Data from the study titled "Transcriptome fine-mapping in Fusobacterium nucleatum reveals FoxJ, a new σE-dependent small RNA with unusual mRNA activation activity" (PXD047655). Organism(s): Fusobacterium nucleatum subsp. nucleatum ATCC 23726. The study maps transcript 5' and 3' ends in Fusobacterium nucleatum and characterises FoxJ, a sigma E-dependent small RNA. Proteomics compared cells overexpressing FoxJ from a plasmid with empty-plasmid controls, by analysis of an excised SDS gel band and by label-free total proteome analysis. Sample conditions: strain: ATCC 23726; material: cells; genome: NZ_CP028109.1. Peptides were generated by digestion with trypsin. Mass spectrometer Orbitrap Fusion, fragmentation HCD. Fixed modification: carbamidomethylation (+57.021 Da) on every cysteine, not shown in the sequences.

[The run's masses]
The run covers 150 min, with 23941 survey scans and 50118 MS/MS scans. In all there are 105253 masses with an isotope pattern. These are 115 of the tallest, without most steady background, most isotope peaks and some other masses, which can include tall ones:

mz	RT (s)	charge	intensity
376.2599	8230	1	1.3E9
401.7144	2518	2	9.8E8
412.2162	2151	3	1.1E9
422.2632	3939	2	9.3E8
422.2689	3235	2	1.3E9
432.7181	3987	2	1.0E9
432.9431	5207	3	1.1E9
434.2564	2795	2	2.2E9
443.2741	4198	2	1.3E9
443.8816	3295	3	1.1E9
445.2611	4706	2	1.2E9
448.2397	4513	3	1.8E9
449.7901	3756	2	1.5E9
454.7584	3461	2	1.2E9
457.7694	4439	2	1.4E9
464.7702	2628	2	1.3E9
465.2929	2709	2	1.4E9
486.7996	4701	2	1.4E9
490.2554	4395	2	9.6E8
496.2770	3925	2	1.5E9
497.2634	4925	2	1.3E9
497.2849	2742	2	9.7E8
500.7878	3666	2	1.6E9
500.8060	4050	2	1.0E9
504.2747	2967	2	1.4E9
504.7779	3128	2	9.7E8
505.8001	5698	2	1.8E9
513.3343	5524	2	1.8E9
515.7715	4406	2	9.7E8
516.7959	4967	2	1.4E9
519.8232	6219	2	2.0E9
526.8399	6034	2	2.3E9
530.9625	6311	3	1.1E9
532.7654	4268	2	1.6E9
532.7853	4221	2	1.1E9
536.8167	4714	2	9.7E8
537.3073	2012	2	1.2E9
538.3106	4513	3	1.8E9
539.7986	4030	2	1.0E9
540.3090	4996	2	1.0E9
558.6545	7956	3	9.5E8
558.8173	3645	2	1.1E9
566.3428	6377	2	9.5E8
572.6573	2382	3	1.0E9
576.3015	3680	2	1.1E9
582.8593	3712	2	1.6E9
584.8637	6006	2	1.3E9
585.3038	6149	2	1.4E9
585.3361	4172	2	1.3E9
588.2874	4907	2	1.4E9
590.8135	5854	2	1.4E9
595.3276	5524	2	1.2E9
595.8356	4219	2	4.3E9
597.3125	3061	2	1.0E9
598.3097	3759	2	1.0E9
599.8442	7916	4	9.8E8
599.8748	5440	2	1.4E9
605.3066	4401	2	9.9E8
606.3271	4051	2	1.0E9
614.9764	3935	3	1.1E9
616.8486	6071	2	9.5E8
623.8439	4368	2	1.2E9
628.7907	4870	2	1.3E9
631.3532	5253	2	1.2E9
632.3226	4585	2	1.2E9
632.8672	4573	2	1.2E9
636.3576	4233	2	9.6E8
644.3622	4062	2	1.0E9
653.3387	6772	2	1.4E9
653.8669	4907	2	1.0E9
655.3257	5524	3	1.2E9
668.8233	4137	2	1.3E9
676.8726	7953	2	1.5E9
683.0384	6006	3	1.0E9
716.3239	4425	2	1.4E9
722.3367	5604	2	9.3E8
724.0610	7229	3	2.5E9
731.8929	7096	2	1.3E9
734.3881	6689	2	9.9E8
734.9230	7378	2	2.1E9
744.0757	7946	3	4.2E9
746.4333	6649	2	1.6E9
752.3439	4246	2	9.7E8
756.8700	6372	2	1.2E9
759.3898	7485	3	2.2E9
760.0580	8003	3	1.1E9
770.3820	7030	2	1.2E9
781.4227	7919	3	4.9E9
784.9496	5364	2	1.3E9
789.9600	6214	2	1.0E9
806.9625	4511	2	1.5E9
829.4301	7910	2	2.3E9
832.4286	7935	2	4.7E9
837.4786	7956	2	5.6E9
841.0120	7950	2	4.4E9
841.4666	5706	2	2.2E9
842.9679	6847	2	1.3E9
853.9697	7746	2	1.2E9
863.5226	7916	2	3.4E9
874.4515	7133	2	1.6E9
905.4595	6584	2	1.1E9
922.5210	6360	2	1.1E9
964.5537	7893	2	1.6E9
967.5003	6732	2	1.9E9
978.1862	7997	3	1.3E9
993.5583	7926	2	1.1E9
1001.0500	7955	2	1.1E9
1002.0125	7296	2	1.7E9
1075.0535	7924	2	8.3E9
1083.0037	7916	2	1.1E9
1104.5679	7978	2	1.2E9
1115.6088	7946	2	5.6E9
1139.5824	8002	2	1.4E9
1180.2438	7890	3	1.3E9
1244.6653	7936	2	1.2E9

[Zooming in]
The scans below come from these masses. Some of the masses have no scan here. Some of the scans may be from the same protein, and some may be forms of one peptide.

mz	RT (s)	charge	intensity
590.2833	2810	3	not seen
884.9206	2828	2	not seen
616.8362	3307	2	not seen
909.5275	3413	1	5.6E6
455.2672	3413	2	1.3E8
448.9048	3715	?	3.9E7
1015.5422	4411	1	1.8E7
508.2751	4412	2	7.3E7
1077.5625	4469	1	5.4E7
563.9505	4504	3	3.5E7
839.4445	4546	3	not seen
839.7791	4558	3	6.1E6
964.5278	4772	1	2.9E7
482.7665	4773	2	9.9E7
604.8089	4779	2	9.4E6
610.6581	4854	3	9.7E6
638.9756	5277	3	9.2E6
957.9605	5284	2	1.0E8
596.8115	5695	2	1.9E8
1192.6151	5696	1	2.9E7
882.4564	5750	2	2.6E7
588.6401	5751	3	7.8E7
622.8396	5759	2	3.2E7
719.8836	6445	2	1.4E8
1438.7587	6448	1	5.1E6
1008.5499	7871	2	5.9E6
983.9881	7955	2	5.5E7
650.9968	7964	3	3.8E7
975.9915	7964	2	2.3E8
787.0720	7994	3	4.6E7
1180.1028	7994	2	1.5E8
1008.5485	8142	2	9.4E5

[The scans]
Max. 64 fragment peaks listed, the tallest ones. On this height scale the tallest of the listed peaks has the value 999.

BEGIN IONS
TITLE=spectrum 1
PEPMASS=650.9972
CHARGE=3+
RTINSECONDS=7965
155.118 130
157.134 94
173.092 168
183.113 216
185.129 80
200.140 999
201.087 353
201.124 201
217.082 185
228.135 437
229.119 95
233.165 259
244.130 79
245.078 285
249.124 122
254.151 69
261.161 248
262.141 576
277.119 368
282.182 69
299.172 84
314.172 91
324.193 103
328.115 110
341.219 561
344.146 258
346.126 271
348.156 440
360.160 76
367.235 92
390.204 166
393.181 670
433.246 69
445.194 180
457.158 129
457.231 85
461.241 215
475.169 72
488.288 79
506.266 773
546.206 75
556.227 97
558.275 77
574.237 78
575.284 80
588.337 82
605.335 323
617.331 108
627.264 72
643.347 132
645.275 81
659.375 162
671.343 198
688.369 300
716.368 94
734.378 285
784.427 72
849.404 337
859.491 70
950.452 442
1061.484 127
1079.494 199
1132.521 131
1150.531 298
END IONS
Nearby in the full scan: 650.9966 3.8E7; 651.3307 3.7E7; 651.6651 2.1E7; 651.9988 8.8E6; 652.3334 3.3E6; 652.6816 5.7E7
Peak identities:
m/z 262.141: y2
m/z 393.181: y3
m/z 506.266: y4
m/z 605.335: y5
m/z 734.378: y6
m/z 849.404: y7
m/z 950.452: y8
m/z 1079.494: y9
m/z 1150.531: y10
m/z 575.284: y15 3+
m/z 228.135: b2
m/z 341.219: b3
m/z 488.288: b4
m/z 617.331: b5
m/z 688.369: b6
m/z 244.130: y2-H2O
m/z 716.368: y6-H2O
m/z 1061.484: y9-H2O
m/z 1132.521: y10-H2O
m/z 324.193: b3-NH3
m/z 671.343: b6-NH3
m/z 784.427: b7-NH3
m/z 200.140: a2
m/z 157.134: AI-CO internal
m/z 173.092: EA-CO internal
m/z 185.129: AI internal
m/z 201.087: EA internal
m/z 201.124: EV-CO internal
m/z 217.082: TD internal
m/z 229.119: EV internal
m/z 233.165: LF-CO internal
m/z 245.078: DE internal
m/z 249.124: FE-CO internal
m/z 261.161: LF internal
m/z 277.119: FE internal
m/z 314.172: EAI internal
m/z 328.115: ETD-H2O internal
m/z 344.146: DEV internal
m/z 346.126: ETD internal
m/z 348.156: FEA internal
m/z 360.160: LMD internal
m/z 390.204: LFE internal
m/z 445.194: TDEV internal
m/z 457.231: DEVL internal
m/z 461.241: LFEA internal
m/z 475.169: ETDE internal
Top hit: NLLFEAIAETDEVLMDK (high)

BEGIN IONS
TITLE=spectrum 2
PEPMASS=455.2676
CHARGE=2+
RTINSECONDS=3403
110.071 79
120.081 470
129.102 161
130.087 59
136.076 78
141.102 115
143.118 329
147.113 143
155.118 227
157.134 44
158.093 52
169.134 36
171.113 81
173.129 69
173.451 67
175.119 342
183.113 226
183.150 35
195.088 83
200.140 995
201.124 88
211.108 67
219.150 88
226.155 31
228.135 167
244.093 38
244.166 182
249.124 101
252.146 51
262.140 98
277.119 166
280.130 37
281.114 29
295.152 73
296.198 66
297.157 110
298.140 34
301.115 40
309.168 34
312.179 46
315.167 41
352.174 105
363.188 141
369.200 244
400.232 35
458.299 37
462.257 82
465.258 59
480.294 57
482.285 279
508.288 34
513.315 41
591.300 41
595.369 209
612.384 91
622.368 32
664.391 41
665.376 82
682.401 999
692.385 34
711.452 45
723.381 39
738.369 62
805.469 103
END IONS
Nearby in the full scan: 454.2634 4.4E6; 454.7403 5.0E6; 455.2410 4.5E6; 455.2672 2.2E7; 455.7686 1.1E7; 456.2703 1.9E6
Peak identities:
m/z 175.119: y1
m/z 312.179: y2
m/z 369.200: y3
m/z 482.285: y4
m/z 595.369: y5
m/z 682.401: y6
m/z 228.135: b2
m/z 315.167: b3
m/z 158.093: y1-NH3
m/z 295.152: y2-NH3
m/z 352.174: y3-NH3
m/z 465.258: y4-NH3
m/z 664.391: y6-H2O
m/z 665.376: y6-NH3
m/z 211.108: b2-NH3
m/z 297.157: b3-H2O
m/z 298.140: b3-NH3
m/z 200.140: a2
m/z 143.118: LG-CO internal
m/z 171.113: LG internal
m/z 173.129: IS-CO internal
m/z 183.113: IS-H2O internal
m/z 195.088: GH internal
m/z 201.124: IS internal
m/z 110.071: immonium H
Top hit: NISLLGHR (high)

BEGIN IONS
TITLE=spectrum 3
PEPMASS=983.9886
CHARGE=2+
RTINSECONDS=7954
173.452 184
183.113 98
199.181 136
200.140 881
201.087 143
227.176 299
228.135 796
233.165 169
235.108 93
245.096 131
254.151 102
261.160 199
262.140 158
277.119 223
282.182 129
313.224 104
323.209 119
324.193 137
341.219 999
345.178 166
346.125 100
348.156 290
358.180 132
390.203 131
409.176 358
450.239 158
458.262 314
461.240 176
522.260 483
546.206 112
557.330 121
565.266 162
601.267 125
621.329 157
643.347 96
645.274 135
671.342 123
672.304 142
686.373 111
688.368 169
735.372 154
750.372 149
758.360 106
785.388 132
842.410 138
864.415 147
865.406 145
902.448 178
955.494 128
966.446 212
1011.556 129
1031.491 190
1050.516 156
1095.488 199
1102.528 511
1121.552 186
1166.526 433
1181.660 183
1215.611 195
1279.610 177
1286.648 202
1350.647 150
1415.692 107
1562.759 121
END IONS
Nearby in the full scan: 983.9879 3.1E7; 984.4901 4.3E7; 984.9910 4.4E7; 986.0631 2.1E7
Relative to scan 1, this peptide measures about 15.99 Da heavier. The peaks in common include that scan's b2, b3, b6 and y2. Moved by the same mass: that scan's y3 to 409.176, y4 to 522.260, y5 to 621.329, y6 to 750.372, y7 to 865.406.
Peak identities:
m/z 262.140: y2
m/z 409.176: y3
m/z 522.260: y4
m/z 621.329: y5
m/z 750.372: y6
m/z 865.406: y7
m/z 966.446: y8
m/z 1095.488: y9
m/z 1166.526: y10
m/z 1279.610: y11
m/z 1350.647: y12
m/z 228.135: b2
m/z 341.219: b3
m/z 688.368: b6
m/z 345.178: y3-CH4SO
m/z 458.262: y4-CH4SO
m/z 557.330: y5-CH4SO
m/z 686.373: y6-CH4SO
m/z 902.448: y8-CH4SO
m/z 1031.491: y9-CH4SO
m/z 1102.528: y10-CH4SO
m/z 1215.611: y11-CH4SO
m/z 1286.648: y12-CH4SO
m/z 1415.692: y13-CH4SO
m/z 1562.759: y14-CH4SO
m/z 323.209: b3-H2O
m/z 324.193: b3-NH3
m/z 671.342: b6-NH3
m/z 200.140: a2
m/z 313.224: a3
m/z 201.087: EA internal
m/z 233.165: LF-CO internal
m/z 261.160: LF internal
m/z 277.119: FE internal
m/z 346.125: ETD internal
m/z 348.156: FEA internal
m/z 390.203: LFE internal
m/z 461.240: LFEA internal
Top hit: NLLFEAIAETDEVLM[Oxidation]DK (high)
Probably mixed in: ILIPM[Oxidation]INEAIGIYAEGIASVEGIDTAMK, charge 3, m/z 983.52; its peaks: b2 227.176, y4 450.239, y5 565.266, y7 735.372, y8 864.415, b9 1011.556, y10 1050.516, y11 1121.552, b11 1181.660

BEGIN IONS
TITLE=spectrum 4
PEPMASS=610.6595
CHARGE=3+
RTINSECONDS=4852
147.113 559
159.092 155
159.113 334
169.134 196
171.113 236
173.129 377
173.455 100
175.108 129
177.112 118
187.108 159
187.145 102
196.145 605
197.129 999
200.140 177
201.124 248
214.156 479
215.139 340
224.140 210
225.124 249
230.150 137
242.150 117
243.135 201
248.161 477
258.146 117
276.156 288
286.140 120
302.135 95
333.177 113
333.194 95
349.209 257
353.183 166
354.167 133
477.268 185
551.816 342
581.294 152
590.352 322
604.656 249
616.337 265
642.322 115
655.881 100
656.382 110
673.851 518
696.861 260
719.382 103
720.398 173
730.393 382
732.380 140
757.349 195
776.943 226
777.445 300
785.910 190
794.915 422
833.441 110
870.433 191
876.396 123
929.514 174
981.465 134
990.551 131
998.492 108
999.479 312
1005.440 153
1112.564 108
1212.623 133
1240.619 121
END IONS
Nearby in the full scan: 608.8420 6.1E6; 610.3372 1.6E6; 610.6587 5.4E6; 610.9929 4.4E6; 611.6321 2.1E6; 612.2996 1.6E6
Peak identities:
m/z 147.113: y1
m/z 248.161: y2
m/z 349.209: y3
m/z 175.108: y3 2+
m/z 477.268: y5
m/z 590.352: y6
m/z 833.441: y9
m/z 551.816: y11 2+
m/z 616.337: y12 2+
m/z 673.851: y13 2+
m/z 730.393: y14 2+
m/z 794.915: y15 2+
m/z 242.150: b2
m/z 1240.619: b11
m/z 230.150: y2-H2O
m/z 785.910: y15-H2O 2+
m/z 224.140: b2-H2O
m/z 225.124: b2-NH3
m/z 353.183: b3-H2O
m/z 354.167: b3-NH3
m/z 581.294: b5-H2O
m/z 696.861: b13-H2O 2+
m/z 732.380: b14-H2O 2+
m/z 214.156: a2
m/z 1212.623: a11
m/z 604.656: precursor-H2O 3+
m/z 171.113: IG internal
m/z 215.139: IE-CO internal
m/z 243.135: IE internal
m/z 286.140: GDI internal
Top hit: QIELDELRAGDIGATTK (high)

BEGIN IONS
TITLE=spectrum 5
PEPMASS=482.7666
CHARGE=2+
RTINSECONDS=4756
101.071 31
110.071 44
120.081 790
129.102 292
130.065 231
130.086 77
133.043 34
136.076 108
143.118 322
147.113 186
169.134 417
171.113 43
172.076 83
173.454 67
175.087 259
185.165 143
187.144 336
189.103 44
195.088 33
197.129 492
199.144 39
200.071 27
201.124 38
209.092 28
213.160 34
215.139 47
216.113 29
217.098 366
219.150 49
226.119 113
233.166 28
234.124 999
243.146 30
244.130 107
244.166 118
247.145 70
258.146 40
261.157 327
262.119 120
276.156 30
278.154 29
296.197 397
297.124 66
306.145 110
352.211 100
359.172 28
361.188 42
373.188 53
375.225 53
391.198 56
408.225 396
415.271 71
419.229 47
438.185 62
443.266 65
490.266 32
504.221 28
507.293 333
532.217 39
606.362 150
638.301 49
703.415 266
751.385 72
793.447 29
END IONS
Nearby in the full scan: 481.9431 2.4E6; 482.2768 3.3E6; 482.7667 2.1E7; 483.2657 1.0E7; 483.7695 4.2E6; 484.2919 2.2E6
Peak identities:
m/z 147.113: y1
m/z 261.157: y2
m/z 408.225: y3
m/z 507.293: y4
m/z 606.362: y5
m/z 703.415: y6
m/z 352.211: y6 2+
m/z 262.119: b2
m/z 359.172: b3
m/z 129.102: y1-H2O
m/z 130.086: y1-NH3
m/z 243.146: y2-H2O
m/z 244.130: y2-NH3
m/z 391.198: y3-NH3
m/z 490.266: y4-NH3
m/z 234.124: a2
m/z 169.134: PV-CO internal
m/z 197.129: PV internal
m/z 199.144: VV internal
m/z 219.150: VF-CO internal
m/z 247.145: VF internal
m/z 296.197: PVV internal
m/z 361.188: VFN internal
m/z 443.266: FPVV internal
m/z 120.081: immonium F
Top hit: NFPVVFNK (high)

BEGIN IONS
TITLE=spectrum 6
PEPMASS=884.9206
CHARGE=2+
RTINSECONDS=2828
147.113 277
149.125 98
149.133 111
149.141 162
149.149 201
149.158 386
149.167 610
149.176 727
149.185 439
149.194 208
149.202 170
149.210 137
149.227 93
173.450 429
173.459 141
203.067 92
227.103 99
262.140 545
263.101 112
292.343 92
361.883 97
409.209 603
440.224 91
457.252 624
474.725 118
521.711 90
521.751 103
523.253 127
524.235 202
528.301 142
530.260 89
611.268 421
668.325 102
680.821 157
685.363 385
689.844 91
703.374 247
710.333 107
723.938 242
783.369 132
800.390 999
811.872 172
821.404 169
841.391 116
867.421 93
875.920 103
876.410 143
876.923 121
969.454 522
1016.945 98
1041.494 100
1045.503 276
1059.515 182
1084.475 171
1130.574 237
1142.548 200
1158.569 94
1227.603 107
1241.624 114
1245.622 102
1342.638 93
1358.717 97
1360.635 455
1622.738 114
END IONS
Peak identities:
m/z 147.113: y1
m/z 262.140: y2
m/z 409.209: y3
m/z 524.235: y4
m/z 611.268: y5
m/z 710.333: y6
m/z 969.454: y9
m/z 1084.475: y10
m/z 457.252: b4
m/z 685.363: b6
m/z 800.390: b7
m/z 1059.515: b10
m/z 530.260: b10 2+
m/z 1158.569: b11
m/z 1360.635: b13
m/z 680.821: b13 2+
m/z 1622.738: b15
m/z 811.872: b15 2+
m/z 440.224: b4-NH3
m/z 783.369: b7-NH3
m/z 1041.494: b10-H2O
m/z 1227.603: b12-H2O
m/z 1130.574: a11
m/z 875.920: precursor-H2O 2+
m/z 876.410: precursor-NH3 2+
m/z 203.067: SD internal
m/z 263.101: DF internal
Top hit: RKGDVEN[Deamidated]GTTVSDFDK (high)

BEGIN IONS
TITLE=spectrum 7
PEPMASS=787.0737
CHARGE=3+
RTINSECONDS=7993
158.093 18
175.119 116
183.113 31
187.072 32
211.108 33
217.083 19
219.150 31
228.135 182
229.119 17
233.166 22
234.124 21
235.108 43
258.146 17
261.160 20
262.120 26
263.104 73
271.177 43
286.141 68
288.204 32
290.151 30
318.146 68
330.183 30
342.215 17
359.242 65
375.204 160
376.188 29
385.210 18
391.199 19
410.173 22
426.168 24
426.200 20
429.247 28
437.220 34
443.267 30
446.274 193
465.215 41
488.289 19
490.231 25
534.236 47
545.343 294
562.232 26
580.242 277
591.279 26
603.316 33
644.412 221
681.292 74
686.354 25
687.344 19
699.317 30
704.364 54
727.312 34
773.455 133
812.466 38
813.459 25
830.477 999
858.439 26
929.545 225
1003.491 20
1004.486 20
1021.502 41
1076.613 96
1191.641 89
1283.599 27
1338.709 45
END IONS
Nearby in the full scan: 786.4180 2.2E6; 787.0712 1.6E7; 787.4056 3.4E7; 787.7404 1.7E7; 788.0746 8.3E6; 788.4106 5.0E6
Peak identities:
m/z 175.119: y1
m/z 288.204: y2
m/z 359.242: y3
m/z 446.274: y4
m/z 545.343: y5
m/z 644.412: y6
m/z 773.455: y7
m/z 830.477: y8
m/z 929.545: y9
m/z 1076.613: y10
m/z 1191.641: y11
m/z 1338.709: y12
m/z 228.135: b2
m/z 375.204: b3
m/z 488.289: b4
m/z 603.316: b5
m/z 704.364: b6
m/z 858.439: b8
m/z 1021.502: b9
m/z 1283.599: b11
m/z 158.093: y1-NH3
m/z 271.177: y2-NH3
m/z 342.215: y3-NH3
m/z 429.247: y4-NH3
m/z 812.466: y8-H2O
m/z 211.108: b2-NH3
m/z 686.354: b6-H2O
m/z 687.344: b6-NH3
m/z 1003.491: b9-H2O
m/z 187.072: GE internal
m/z 217.083: DT internal
m/z 229.119: LD internal
m/z 233.166: FL-CO internal
m/z 234.124: NF-CO internal
m/z 235.108: FD-CO internal
m/z 258.146: VSA internal
m/z 261.160: FL internal
m/z 262.120: NF internal
m/z 263.104: FD internal
m/z 286.141: VGE internal
m/z 318.146: PGY internal
m/z 376.188: FLD internal
m/z 385.210: VGEV internal
m/z 410.173: FDF internal
m/z 426.168: YFD internal
m/z 465.215: PGYF internal
m/z 490.231: NFLD internal
m/z 580.242: PGYFD internal
m/z 727.312: PGYFDF internal
m/z 1004.486: b9-H2O M+1
Top hit: LNFLDTPGYFDFVGEVVSALR (high)

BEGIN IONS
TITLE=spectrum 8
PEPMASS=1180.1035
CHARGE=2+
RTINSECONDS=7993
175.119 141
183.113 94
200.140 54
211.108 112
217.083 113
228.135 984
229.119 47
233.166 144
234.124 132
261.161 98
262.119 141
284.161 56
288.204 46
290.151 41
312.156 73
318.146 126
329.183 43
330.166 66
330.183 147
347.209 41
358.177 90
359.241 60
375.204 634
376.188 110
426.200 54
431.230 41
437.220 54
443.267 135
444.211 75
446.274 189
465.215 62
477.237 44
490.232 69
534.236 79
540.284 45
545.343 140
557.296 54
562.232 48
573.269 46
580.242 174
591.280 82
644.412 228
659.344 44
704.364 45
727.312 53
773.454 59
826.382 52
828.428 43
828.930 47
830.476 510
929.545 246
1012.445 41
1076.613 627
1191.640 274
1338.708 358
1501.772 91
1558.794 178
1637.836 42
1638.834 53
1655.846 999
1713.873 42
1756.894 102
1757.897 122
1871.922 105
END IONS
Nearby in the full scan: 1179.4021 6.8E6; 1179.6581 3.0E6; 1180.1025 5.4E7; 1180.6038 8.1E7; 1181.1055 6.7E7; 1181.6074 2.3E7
The same neutral mass as scan 7, at another charge and at about the same time. Shared peaks include scan 7's y5, y6, y7, y8, y9, y10, y11 and y12.
Peak identities:
m/z 175.119: y1
m/z 288.204: y2
m/z 359.241: y3
m/z 446.274: y4
m/z 545.343: y5
m/z 644.412: y6
m/z 773.454: y7
m/z 830.476: y8
m/z 929.545: y9
m/z 1076.613: y10
m/z 1191.640: y11
m/z 1338.708: y12
m/z 1501.772: y13
m/z 1558.794: y14
m/z 1655.846: y15
m/z 828.428: y15 2+
m/z 1756.894: y16
m/z 1871.922: y17
m/z 228.135: b2
m/z 375.204: b3
m/z 704.364: b6
m/z 1637.836: y15-H2O
m/z 1638.834: y15-NH3
m/z 211.108: b2-NH3
m/z 358.177: b3-NH3
m/z 200.140: a2
m/z 347.209: a3
m/z 217.083: DT internal
m/z 229.119: LD internal
m/z 233.166: FL-CO internal
m/z 234.124: NF-CO internal
m/z 261.161: FL internal
m/z 262.119: NF internal
m/z 312.156: LDT-H2O internal
m/z 318.146: PGY internal
m/z 330.166: LDT internal
m/z 376.188: FLD internal
m/z 465.215: PGYF internal
m/z 477.237: FLDT internal
m/z 490.232: NFLD internal
m/z 580.242: PGYFD internal
m/z 727.312: PGYFDF internal
m/z 828.930: y15 2+ M+1
m/z 1757.897: y16 M+1
Top hit: LNFLDTPGYFDFVGEVVSALR (high)

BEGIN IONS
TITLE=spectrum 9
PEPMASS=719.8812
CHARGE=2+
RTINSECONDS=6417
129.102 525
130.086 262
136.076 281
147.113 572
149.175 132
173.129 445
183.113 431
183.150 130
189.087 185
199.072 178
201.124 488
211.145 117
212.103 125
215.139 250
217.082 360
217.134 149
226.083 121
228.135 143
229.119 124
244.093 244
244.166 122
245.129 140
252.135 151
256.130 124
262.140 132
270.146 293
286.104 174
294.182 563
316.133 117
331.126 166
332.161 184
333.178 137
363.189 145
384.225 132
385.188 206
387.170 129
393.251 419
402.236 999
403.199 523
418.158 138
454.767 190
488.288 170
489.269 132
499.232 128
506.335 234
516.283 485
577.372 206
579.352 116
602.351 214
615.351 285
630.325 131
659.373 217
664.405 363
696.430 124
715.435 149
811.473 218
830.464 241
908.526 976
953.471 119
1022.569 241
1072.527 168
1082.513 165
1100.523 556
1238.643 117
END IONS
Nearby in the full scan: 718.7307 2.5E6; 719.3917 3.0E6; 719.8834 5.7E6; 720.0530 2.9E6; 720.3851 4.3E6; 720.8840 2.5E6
Peak identities:
m/z 147.113: y1
m/z 294.182: y2
m/z 393.251: y3
m/z 506.335: y4
m/z 577.372: y5
m/z 664.405: y6
m/z 811.473: y7
m/z 908.526: y8
m/z 454.767: y8 2+
m/z 1022.569: y9
m/z 1238.643: y11
m/z 201.124: b2
m/z 129.102: y1-H2O
m/z 130.086: y1-NH3
m/z 183.113: b2-H2O
m/z 270.146: b3-H2O
m/z 173.129: a2
m/z 331.126: SEN internal
m/z 332.161: PFS internal
m/z 403.199: PFSA internal
m/z 418.158: SSEN internal
m/z 516.283: PFSAI internal
m/z 615.351: PFSAIV internal
Top hit: ISSENPFSAIVFK (high)

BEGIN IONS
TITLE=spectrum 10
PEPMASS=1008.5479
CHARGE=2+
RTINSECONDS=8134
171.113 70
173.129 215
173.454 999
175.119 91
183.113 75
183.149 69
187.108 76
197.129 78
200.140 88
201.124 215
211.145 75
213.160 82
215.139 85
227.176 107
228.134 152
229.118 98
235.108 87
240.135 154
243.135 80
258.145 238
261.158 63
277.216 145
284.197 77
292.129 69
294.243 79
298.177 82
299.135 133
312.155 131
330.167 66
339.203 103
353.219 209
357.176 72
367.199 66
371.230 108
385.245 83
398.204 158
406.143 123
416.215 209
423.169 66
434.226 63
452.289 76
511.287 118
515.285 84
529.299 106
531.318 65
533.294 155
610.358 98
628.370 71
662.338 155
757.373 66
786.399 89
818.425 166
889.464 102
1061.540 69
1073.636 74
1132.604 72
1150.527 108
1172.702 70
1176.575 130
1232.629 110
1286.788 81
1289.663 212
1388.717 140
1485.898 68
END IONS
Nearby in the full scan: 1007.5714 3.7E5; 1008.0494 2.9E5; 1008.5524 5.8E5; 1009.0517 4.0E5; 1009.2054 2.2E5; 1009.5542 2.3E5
Peak identities:
m/z 434.226: y4
m/z 533.294: y5
m/z 662.338: y6
m/z 818.425: y8
m/z 889.464: y9
m/z 1061.540: y11
m/z 1176.575: y12
m/z 1289.663: y13
m/z 1388.717: y14
m/z 187.108: b2
m/z 258.145: b3
m/z 416.215: b5
m/z 515.285: b6
m/z 628.370: b7
m/z 240.135: b3-H2O
m/z 398.204: b5-H2O
m/z 610.358: b7-H2O
m/z 228.134: AGV internal
m/z 284.197: AVL internal
m/z 357.176: AGVE internal
m/z 371.230: SAVL internal
Top hit: VSASAVLVLDATAGVEVGTEK (high)

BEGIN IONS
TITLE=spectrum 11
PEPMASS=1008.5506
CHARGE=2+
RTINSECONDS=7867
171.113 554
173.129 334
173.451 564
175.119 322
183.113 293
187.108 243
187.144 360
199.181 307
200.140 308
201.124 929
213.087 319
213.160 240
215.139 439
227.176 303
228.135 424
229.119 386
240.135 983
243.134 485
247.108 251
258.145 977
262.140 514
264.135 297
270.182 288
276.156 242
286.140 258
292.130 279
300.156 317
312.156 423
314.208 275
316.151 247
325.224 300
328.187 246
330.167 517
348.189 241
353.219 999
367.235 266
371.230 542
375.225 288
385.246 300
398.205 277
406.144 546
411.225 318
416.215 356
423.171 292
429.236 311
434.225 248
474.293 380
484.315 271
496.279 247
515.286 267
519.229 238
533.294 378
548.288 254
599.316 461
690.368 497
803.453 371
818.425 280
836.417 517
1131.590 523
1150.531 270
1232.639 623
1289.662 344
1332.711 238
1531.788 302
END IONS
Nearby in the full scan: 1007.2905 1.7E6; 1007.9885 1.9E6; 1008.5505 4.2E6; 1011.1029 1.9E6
The same precursor as scan 10, but 4 min earlier. Recurring here: scan 10's b2, b3, b5, b6, y4, y5, y8 and y13.
Peak identities:
m/z 276.156: y2
m/z 434.225: y4
m/z 533.294: y5
m/z 818.425: y8
m/z 1289.662: y13
m/z 187.108: b2
m/z 258.145: b3
m/z 416.215: b5
m/z 515.286: b6
m/z 240.135: b3-H2O
m/z 398.205: b5-H2O
Top hit: VSASAVLVLDATAGVEVGTEK (fairly high)
Probably mixed in: AVSLIAEVTGGDVLSEVIDK, charge 2, m/z 1008.05; its peaks: b2 171.113, y2 262.140, b4 371.230, y3 375.225, y4 474.293, b5 484.315, y6 690.368, y7 803.453, y11 1131.590, y12 1232.639, y15 1531.788

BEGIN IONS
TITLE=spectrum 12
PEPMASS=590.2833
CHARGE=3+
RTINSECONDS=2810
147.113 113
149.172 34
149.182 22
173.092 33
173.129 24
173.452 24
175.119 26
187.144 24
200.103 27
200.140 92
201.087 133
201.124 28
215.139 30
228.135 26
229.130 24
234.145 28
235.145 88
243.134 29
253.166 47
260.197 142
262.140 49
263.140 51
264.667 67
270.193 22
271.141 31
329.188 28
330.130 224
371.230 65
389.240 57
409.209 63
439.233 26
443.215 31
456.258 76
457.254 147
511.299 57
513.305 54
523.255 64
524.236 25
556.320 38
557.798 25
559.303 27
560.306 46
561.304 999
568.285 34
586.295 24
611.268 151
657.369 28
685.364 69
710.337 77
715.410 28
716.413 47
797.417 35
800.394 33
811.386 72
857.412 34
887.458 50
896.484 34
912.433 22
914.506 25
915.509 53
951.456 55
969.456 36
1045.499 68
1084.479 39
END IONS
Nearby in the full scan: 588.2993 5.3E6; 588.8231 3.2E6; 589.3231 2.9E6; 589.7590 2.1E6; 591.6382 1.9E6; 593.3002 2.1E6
The same neutral mass as scan 6, in a different charge state and at about the same time. Shared peaks include scan 6's y1, y2, y3, y4, y5, y6, y9 and y10.
Peak identities:
m/z 147.113: y1
m/z 262.140: y2
m/z 409.209: y3
m/z 524.236: y4
m/z 611.268: y5
m/z 710.337: y6
m/z 811.386: y7
m/z 912.433: y8
m/z 969.456: y9
m/z 1084.479: y10
m/z 457.254: b4
m/z 229.130: b4 2+
m/z 556.320: b5
m/z 685.364: b6
m/z 800.394: b7
m/z 857.412: b8
m/z 657.369: a6
Top hit: RKGDVEN[Deamidated]GTTVSDFDK (high)

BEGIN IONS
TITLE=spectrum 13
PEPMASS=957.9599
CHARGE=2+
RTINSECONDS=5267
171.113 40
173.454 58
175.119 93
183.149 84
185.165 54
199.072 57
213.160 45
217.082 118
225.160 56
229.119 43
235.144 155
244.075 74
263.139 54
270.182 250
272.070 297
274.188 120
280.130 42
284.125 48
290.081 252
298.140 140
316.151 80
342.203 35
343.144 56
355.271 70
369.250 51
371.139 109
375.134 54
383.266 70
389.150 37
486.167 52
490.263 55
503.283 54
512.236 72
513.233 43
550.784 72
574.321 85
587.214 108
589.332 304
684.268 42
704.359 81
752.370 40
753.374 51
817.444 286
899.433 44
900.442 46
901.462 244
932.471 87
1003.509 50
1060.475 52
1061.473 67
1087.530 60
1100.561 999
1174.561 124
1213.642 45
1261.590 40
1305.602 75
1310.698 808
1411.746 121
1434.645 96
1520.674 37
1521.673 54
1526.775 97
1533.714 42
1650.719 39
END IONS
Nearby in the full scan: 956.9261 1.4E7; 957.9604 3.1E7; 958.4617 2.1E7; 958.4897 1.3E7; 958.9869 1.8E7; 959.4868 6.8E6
Peak identities:
m/z 175.119: y1
m/z 274.188: y2
m/z 490.263: y4
m/z 589.332: y5
m/z 704.359: y6
m/z 817.444: y7
m/z 932.471: y8
m/z 1003.509: y9
m/z 1100.561: y10
m/z 550.784: y10 2+
m/z 1213.642: y11
m/z 1310.698: y12
m/z 1411.746: y13
m/z 1526.775: y14
m/z 290.081: b2
m/z 389.150: b3
m/z 272.070: b2-H2O
m/z 371.139: b3-H2O
m/z 486.167: b4-H2O
m/z 587.214: b5-H2O
m/z 684.268: b6-H2O
m/z 199.072: DT-H2O internal
m/z 217.082: DT internal
m/z 229.119: DI internal
m/z 284.125: PAD internal
m/z 298.140: VDT-H2O internal
m/z 316.151: VDT internal
m/z 375.134: CVD internal
m/z 512.236: PADID internal
Top hit: ECVDTPIPADIDVSEVR (high)
Probably mixed in: LGVIVEMSGEPTEANLEK, charge 2, m/z 958.49; its peaks: b2 171.113, b3 270.182, b4 383.266, y4 503.283, y5 574.321, y8 901.462, y10 1087.530, y11 1174.561, y12 1305.602, y13 1434.645, y14 1533.714

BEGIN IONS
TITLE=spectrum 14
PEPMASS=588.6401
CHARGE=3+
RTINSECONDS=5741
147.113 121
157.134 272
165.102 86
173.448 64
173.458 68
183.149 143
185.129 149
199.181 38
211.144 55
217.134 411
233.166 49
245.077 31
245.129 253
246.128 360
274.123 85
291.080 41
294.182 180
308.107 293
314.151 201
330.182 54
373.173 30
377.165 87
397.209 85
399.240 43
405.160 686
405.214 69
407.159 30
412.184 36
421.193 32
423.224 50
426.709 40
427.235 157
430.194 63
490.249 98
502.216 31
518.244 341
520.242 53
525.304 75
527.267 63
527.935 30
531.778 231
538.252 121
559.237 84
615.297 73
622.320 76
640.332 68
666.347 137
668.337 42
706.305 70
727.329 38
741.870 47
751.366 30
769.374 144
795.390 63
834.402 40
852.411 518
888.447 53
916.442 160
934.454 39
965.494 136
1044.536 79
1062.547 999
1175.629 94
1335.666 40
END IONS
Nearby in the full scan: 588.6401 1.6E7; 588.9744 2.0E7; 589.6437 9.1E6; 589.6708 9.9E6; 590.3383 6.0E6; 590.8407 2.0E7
Peak identities:
m/z 147.113: y1
m/z 294.182: y2
m/z 423.224: y3
m/z 538.252: y4
m/z 666.347: y5
m/z 795.390: y6
m/z 852.411: y7
m/z 426.709: y7 2+
m/z 965.494: y8
m/z 1062.547: y9
m/z 531.778: y9 2+
m/z 1175.629: y10
m/z 1335.666: y11
m/z 668.337: y11 2+
m/z 741.870: y12 2+
m/z 527.267: y13 3+
m/z 185.129: b2
m/z 405.214: y3-H2O
m/z 520.242: y4-H2O
m/z 834.402: y7-H2O
m/z 1044.536: y9-H2O
m/z 157.134: a2
m/z 183.149: IP-CO internal
m/z 211.144: IP internal
m/z 217.134: PF-CO internal
m/z 245.077: DE internal
m/z 245.129: PF internal
m/z 246.128: CI-CO internal
m/z 274.123: CI internal
m/z 308.107: FC internal
m/z 373.173: EKD internal
m/z 397.209: PIGE internal
m/z 405.160: PFC internal
m/z 421.193: FCI internal
m/z 430.194: GEKD internal
m/z 502.216: EKDE internal
m/z 518.244: PFCI internal
m/z 525.304: PIGEK internal
m/z 615.297: PFCIP internal
m/z 640.332: PIGEKD internal
Top hit: IAPFCIPIGEKDEFK (high)

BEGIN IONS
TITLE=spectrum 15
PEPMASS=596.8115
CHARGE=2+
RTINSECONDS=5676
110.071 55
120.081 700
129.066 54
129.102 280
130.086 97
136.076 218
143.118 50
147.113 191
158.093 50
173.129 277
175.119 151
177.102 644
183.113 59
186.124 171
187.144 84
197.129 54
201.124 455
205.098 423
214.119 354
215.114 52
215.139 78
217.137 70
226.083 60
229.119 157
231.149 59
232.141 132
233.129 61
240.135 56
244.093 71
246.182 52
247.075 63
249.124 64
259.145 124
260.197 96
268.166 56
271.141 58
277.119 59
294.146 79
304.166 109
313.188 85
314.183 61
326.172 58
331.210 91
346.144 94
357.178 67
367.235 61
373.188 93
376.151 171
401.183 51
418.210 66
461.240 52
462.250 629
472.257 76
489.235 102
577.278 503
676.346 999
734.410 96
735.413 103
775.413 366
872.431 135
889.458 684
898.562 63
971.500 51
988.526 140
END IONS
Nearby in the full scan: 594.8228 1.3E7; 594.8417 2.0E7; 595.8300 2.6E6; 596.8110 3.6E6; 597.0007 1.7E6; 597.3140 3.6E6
Peak identities:
m/z 175.119: y1
m/z 232.141: y2
m/z 331.210: y3
m/z 462.250: y4
m/z 577.278: y5
m/z 676.346: y6
m/z 775.413: y7
m/z 889.458: y8
m/z 988.526: y9
m/z 205.098: b2
m/z 304.166: b3
m/z 418.210: b4
m/z 158.093: y1-NH3
m/z 215.114: y2-NH3
m/z 314.183: y3-NH3
m/z 872.431: y8-NH3
m/z 971.500: y9-NH3
m/z 401.183: b4-NH3
m/z 177.102: a2
m/z 186.124: VN-CO internal
m/z 214.119: VN internal
m/z 247.075: DM internal
m/z 313.188: VNV internal
m/z 346.144: VDM internal
m/z 120.081: immonium F
Top hit: GFVNVVDMVGR (high)

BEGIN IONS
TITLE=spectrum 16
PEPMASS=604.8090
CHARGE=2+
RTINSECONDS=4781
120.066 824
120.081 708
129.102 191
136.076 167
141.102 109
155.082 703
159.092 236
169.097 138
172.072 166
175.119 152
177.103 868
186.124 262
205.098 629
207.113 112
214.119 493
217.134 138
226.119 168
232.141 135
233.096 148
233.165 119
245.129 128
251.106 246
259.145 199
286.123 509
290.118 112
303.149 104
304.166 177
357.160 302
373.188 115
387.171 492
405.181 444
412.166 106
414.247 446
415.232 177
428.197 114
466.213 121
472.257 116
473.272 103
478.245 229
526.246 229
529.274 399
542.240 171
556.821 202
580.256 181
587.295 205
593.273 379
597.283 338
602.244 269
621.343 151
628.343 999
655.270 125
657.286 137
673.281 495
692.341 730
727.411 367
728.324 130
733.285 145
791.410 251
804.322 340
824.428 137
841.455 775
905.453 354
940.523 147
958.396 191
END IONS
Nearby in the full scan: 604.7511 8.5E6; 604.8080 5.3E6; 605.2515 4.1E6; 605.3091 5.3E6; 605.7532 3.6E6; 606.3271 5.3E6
Against scan 15, the neutral mass is about 15.99 Da heavier. Recurring here: that scan's b2, b3, y1 and y2. Shifted by that mass: scan 15's y4 to 478.245, y5 to 593.273, y6 to 692.341, y7 to 791.410, y8 to 905.453.
Peak identities:
m/z 175.119: y1
m/z 232.141: y2
m/z 478.245: y4
m/z 593.273: y5
m/z 692.341: y6
m/z 791.410: y7
m/z 905.453: y8
m/z 205.098: b2
m/z 304.166: b3
m/z 414.247: y4-CH4SO
m/z 529.274: y5-CH4SO
m/z 628.343: y6-CH4SO
m/z 727.411: y7-CH4SO
m/z 841.455: y8-CH4SO
m/z 940.523: y9-CH4SO
m/z 177.103: a2
m/z 120.081: immonium F
Top hit: GFVNVVDM[Oxidation]VGR (high)

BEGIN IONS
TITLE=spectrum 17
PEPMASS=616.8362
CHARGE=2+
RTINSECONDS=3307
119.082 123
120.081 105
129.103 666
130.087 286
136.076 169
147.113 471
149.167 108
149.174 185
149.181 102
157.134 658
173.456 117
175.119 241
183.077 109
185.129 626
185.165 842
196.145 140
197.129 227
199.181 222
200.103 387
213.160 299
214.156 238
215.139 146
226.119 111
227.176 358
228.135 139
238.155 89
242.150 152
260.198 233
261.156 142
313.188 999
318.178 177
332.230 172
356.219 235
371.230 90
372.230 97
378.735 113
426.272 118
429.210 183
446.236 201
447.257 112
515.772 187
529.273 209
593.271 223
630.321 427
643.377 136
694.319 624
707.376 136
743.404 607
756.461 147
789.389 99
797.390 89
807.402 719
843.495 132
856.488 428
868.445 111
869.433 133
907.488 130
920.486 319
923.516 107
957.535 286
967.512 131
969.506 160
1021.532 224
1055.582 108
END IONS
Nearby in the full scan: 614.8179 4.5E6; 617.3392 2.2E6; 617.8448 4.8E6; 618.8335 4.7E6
Peak identities:
m/z 147.113: y1
m/z 261.156: y2
m/z 318.178: y3
m/z 446.236: y4
m/z 593.271: y5
m/z 694.319: y6
m/z 807.402: y7
m/z 920.486: y8
m/z 185.129: b2
m/z 313.188: b3
m/z 426.272: b4
m/z 129.103: y1-H2O
m/z 130.087: y1-NH3
m/z 429.210: y4-NH3
m/z 529.273: y5-CH4SO
m/z 630.321: y6-CH4SO
m/z 743.404: y7-CH4SO
m/z 789.389: y7-H2O
m/z 856.488: y8-CH4SO
m/z 515.772: y9-H2O 2+
m/z 1055.582: y10-CH4SO
m/z 157.134: a2
Top hit: IAQIITM[Oxidation]QGNK (low) or IAQILTM[Oxidation]QGNK (low)
Mass alone cannot separate the I and L versions.
Probably mixed in: VINSIM[Oxidation]LDGKK, charge 2, m/z 617.35; its peaks: b2 213.160, y3 332.230, y4 447.257, y6 707.376, y8 907.488, y9 1021.532

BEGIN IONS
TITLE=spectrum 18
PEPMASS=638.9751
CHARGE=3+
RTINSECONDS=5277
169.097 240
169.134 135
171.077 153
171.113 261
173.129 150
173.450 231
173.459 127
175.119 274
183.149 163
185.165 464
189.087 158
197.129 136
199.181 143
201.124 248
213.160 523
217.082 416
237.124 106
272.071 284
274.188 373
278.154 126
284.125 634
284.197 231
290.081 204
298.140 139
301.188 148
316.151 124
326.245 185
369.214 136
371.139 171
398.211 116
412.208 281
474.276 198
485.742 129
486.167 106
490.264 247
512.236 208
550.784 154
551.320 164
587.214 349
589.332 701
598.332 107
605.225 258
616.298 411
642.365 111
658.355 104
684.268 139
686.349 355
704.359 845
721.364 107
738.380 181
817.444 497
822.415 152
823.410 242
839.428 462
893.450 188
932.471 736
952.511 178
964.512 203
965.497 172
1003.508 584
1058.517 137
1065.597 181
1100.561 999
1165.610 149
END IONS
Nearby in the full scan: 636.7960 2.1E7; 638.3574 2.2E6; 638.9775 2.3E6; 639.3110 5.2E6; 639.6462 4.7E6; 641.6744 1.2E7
The same neutral mass as scan 13, at another charge and at about the same time. Recurring here: that scan's y4, y5, y6, y7, y8, y9, y10 and y10 2+.
Peak identities:
m/z 175.119: y1
m/z 274.188: y2
m/z 490.264: y4
m/z 589.332: y5
m/z 704.359: y6
m/z 817.444: y7
m/z 932.471: y8
m/z 1003.508: y9
m/z 1100.561: y10
m/z 550.784: y10 2+
m/z 290.081: b2
m/z 605.225: b5
m/z 237.124: y4-NH3 2+
m/z 686.349: y6-H2O
m/z 272.071: b2-H2O
m/z 371.139: b3-H2O
m/z 486.167: b4-H2O
m/z 587.214: b5-H2O
m/z 684.268: b6-H2O
m/z 169.097: PA internal
m/z 189.087: DT-CO internal
m/z 217.082: DT internal
m/z 284.125: PAD internal
m/z 298.140: VDT-H2O internal
m/z 316.151: VDT internal
m/z 512.236: PADID internal
Top hit: ECVDTPIPADIDVSEVR (high)

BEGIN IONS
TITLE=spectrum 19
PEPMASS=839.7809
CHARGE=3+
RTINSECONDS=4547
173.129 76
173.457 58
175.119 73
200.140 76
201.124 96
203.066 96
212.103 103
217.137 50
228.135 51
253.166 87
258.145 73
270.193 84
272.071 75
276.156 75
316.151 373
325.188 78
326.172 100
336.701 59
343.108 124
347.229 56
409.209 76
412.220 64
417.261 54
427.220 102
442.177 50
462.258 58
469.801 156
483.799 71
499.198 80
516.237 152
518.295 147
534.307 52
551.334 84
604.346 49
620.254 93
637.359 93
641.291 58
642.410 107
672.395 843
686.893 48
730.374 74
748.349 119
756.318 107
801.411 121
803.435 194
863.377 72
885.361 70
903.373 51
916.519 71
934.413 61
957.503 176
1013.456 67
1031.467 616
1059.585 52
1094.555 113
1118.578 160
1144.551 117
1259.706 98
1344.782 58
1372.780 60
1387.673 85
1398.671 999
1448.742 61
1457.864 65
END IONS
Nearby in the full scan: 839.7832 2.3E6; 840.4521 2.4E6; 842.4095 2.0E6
Peak identities:
m/z 276.156: y2
m/z 620.254: y5
m/z 748.349: y6
m/z 863.377: y7
m/z 934.413: y8
m/z 1031.467: y9
m/z 516.237: y9 2+
m/z 1144.551: y10
m/z 1387.673: y13
m/z 270.193: b2
m/z 417.261: b3
m/z 642.410: b5
m/z 483.799: b8 2+
m/z 637.359: b11 2+
m/z 1372.780: b12
m/z 686.893: b12 2+
m/z 258.145: y2-H2O
m/z 1013.456: y9-H2O
m/z 253.166: b2-NH3
m/z 1344.782: a12
m/z 325.188: PNI internal
m/z 412.220: PADK internal
m/z 641.291: PADKND internal
Top hit: IRFPKPNIYSGVLPADKNDDEK at M+1 (high)

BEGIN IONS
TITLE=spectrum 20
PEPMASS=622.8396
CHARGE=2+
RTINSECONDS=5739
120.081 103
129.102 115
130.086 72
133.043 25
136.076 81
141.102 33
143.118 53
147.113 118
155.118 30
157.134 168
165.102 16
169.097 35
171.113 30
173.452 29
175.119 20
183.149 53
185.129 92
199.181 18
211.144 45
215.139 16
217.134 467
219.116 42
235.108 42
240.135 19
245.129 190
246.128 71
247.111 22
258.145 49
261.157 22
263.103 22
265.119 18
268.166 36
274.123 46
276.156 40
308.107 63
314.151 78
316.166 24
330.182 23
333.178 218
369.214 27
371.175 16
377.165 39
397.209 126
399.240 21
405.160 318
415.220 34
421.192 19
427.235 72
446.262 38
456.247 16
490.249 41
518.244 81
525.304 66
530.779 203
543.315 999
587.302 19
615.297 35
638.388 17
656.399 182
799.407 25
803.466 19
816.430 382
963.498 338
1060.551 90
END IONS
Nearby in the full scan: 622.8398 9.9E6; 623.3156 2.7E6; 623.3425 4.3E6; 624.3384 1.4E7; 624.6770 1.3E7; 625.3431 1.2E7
Relative to scan 14, the neutral mass is about 519.23 Da lighter. Recurring here: that scan's b2 and y1. Shifted by that mass: that scan's y6 to 276.156 (y2 here), y7 to 333.178 (y3 here), y8 to 446.262 (y4 here), y9 to 543.315 (y5 here), y10 to 656.399 (y6 here).
Peak identities:
m/z 147.113: y1
m/z 276.156: y2
m/z 333.178: y3
m/z 446.262: y4
m/z 543.315: y5
m/z 656.399: y6
m/z 816.430: y7
m/z 963.498: y8
m/z 1060.551: y9
m/z 530.779: y9 2+
m/z 185.129: b2
m/z 129.102: y1-H2O
m/z 130.086: y1-NH3
m/z 258.145: y2-H2O
m/z 525.304: y5-H2O
m/z 638.388: y6-H2O
m/z 157.134: a2
m/z 141.102: AP-CO internal
m/z 143.118: IG-CO internal
m/z 169.097: AP internal
m/z 171.113: IG internal
m/z 183.149: IP-CO internal
m/z 211.144: IP internal
m/z 217.134: PF-CO internal
m/z 245.129: PF internal
m/z 246.128: CI-CO internal
m/z 268.166: PIG internal
m/z 274.123: CI internal
m/z 308.107: FC internal
m/z 316.166: APF internal
m/z 371.175: CIP internal
m/z 397.209: PIGE internal
m/z 405.160: PFC internal
m/z 421.192: FCI internal
m/z 518.244: PFCI internal
m/z 615.297: PFCIP internal
m/z 120.081: immonium F
m/z 133.043: immonium C(cam)
Top hit: IAPFCIPIGEK (high)

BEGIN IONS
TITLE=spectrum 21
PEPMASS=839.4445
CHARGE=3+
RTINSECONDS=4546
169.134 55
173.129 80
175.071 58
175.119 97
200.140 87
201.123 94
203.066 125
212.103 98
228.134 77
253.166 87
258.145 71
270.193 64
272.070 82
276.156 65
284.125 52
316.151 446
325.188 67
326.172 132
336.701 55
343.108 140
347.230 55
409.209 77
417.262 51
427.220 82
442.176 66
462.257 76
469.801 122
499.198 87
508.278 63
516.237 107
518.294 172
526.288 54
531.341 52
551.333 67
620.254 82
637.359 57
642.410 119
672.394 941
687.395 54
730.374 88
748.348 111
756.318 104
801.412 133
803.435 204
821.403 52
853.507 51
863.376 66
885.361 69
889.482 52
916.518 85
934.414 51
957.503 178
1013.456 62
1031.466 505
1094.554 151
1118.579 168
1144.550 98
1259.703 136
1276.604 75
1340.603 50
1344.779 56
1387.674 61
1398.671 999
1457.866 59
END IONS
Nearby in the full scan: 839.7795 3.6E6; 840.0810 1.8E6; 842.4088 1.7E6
Peak identities:
m/z 276.156: y2
m/z 620.254: y5
m/z 748.348: y6
m/z 863.376: y7
m/z 934.414: y8
m/z 1031.466: y9
m/z 516.237: y9 2+
m/z 1144.550: y10
m/z 1387.674: y13
m/z 270.193: b2
m/z 417.262: b3
m/z 642.410: b5
m/z 853.507: b7
m/z 637.359: b11 2+
m/z 258.145: y2-H2O
m/z 1013.456: y9-H2O
m/z 253.166: b2-NH3
m/z 284.125: PAD internal
m/z 325.188: PNI internal
Top hit: IRFPKPNIYSGVLPADKNDDEK (high)

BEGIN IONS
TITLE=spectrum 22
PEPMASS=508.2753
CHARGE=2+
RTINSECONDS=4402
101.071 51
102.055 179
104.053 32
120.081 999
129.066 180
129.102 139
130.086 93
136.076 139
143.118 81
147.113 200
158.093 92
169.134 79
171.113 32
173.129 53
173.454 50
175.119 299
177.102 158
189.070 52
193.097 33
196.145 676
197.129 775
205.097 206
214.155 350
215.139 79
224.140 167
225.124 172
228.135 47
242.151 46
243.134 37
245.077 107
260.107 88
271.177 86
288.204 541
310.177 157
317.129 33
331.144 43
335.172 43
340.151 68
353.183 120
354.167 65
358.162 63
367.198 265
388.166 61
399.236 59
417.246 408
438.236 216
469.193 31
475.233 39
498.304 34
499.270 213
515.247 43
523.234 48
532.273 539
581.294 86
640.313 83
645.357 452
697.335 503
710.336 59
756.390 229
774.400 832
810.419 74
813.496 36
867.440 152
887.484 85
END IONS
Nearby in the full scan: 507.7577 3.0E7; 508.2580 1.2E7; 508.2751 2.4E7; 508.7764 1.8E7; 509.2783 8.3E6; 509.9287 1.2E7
Peak identities:
m/z 175.119: y1
m/z 288.204: y2
m/z 417.246: y3
m/z 532.273: y4
m/z 645.357: y5
m/z 774.400: y6
m/z 887.484: y7
m/z 242.151: b2
m/z 158.093: y1-NH3
m/z 271.177: y2-NH3
m/z 399.236: y3-H2O
m/z 515.247: y4-NH3
m/z 756.390: y6-H2O
m/z 224.140: b2-H2O
m/z 225.124: b2-NH3
m/z 353.183: b3-H2O
m/z 354.167: b3-NH3
m/z 581.294: b5-H2O
m/z 710.336: b6-H2O
m/z 101.071: a1
m/z 214.155: a2
m/z 499.270: precursor-H2O 2+
m/z 215.139: IE-CO internal
m/z 243.134: IE internal
m/z 245.077: DE internal
m/z 340.151: ELD-H2O internal
m/z 358.162: ELD internal
m/z 102.055: immonium E
Top hit: QIELDELR (high)
Probably mixed in: FGIGMAAGYK, charge 2, m/z 507.76; its peaks: y1 147.113, b2 205.097, y2 310.177, y3 367.198, y4 438.236, y6 640.313, y7 697.335, y8 810.419, y9 867.440

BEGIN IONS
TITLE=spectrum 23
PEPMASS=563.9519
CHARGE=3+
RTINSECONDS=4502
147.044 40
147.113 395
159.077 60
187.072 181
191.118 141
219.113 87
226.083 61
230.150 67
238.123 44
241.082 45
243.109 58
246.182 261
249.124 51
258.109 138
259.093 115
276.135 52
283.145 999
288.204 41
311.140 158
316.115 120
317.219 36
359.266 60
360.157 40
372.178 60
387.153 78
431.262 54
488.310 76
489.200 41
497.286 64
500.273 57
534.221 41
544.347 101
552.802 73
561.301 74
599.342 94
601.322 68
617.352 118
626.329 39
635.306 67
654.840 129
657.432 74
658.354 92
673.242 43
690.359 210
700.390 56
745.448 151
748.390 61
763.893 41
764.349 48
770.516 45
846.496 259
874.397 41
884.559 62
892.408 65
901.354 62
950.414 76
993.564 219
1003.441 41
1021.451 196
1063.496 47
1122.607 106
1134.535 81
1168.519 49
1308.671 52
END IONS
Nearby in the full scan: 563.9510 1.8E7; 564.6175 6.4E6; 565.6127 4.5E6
Peak identities:
m/z 147.113: y1
m/z 246.182: y2
m/z 359.266: y3
m/z 488.310: y4
m/z 617.352: y5
m/z 745.448: y6
m/z 846.496: y7
m/z 993.564: y8
m/z 497.286: y8 2+
m/z 1122.607: y9
m/z 626.329: y10 2+
m/z 1308.671: y11
m/z 654.840: y11 2+
m/z 690.359: y12 2+
m/z 763.893: y13 2+
m/z 311.140: b2
m/z 599.342: y5-H2O
m/z 552.802: y9-H2O 2+
m/z 283.145: a2
m/z 159.077: GE-CO internal
m/z 187.072: GE internal
m/z 191.118: FA-CO internal
m/z 219.113: FA internal
m/z 230.150: TK internal
m/z 241.082: EE-H2O internal
m/z 249.124: FT internal
m/z 258.109: AGE internal
m/z 259.093: EE internal
m/z 276.135: FAG internal
m/z 316.115: GEE internal
m/z 372.178: EEI internal
m/z 387.153: AGEE internal
m/z 500.273: KEEI internal
Top hit: YFAGEEFTKEEIVK (high)
Probably mixed in: NQNLILNGIK, charge 2, m/z 563.83; its peaks: b2 243.109, y3 317.219, y4 431.262, y5 544.347, y6 657.432, y7 770.516, y8 884.559

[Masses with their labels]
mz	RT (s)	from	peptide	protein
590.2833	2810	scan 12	RKGDVEN[Deamidated]GTTVSDFDK	fusA
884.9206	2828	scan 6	RKGDVEN[Deamidated]GTTVSDFDK	fusA
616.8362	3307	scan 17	IAQIITM[Oxidation]QGNK (I or L uncertain)	fusA
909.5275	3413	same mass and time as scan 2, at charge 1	NISLLGHR	fusA
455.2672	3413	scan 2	NISLLGHR	fusA
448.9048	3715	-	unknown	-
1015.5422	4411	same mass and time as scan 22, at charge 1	QIELDELR	fusA
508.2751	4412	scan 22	QIELDELR	fusA
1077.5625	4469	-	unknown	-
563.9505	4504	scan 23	YFAGEEFTKEEIVK	fusA
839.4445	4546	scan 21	IRFPKPNIYSGVLPADKNDDEK	fusA
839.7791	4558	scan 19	IRFPKPNIYSGVLPADKNDDEK at M+1	fusA
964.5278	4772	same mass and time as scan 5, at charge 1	NFPVVFNK	fusA
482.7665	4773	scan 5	NFPVVFNK	fusA
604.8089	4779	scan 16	GFVNVVDM[Oxidation]VGR	fusA
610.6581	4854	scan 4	QIELDELRAGDIGATTK	fusA
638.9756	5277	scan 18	ECVDTPIPADIDVSEVR	fusA
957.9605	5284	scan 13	ECVDTPIPADIDVSEVR	fusA
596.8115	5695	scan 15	GFVNVVDMVGR	fusA
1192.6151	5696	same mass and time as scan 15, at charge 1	GFVNVVDMVGR	fusA
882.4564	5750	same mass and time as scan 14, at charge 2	IAPFCIPIGEKDEFK	fusA
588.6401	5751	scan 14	IAPFCIPIGEKDEFK	fusA
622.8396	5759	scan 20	IAPFCIPIGEK	fusA
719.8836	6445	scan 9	ISSENPFSAIVFK	fusA
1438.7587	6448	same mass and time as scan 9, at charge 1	ISSENPFSAIVFK	fusA
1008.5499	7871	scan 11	VSASAVLVLDATAGVEVGTEK	fusA
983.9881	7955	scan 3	NLLFEAIAETDEVLM[Oxidation]DK	fusA
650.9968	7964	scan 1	NLLFEAIAETDEVLMDK	fusA
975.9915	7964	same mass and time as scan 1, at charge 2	NLLFEAIAETDEVLMDK	fusA
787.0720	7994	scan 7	LNFLDTPGYFDFVGEVVSALR	fusA
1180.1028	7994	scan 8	LNFLDTPGYFDFVGEVVSALR	fusA
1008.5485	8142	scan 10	VSASAVLVLDATAGVEVGTEK	fusA

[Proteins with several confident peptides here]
- Scans 1, 2, 3, 4, 5, 6, 7, 8, 9, 10, 11, 12, 13, 14, 15, 16, 17, 18, 19, 20, 21, 22 and 23: 16 peptides of Elongation factor G (fusA, D5REM4). These scans cover residues 13-20, 40-55, 78-119, 160-185, 191-238, 300-312, 349-376 and 390-419 of its 690 residues.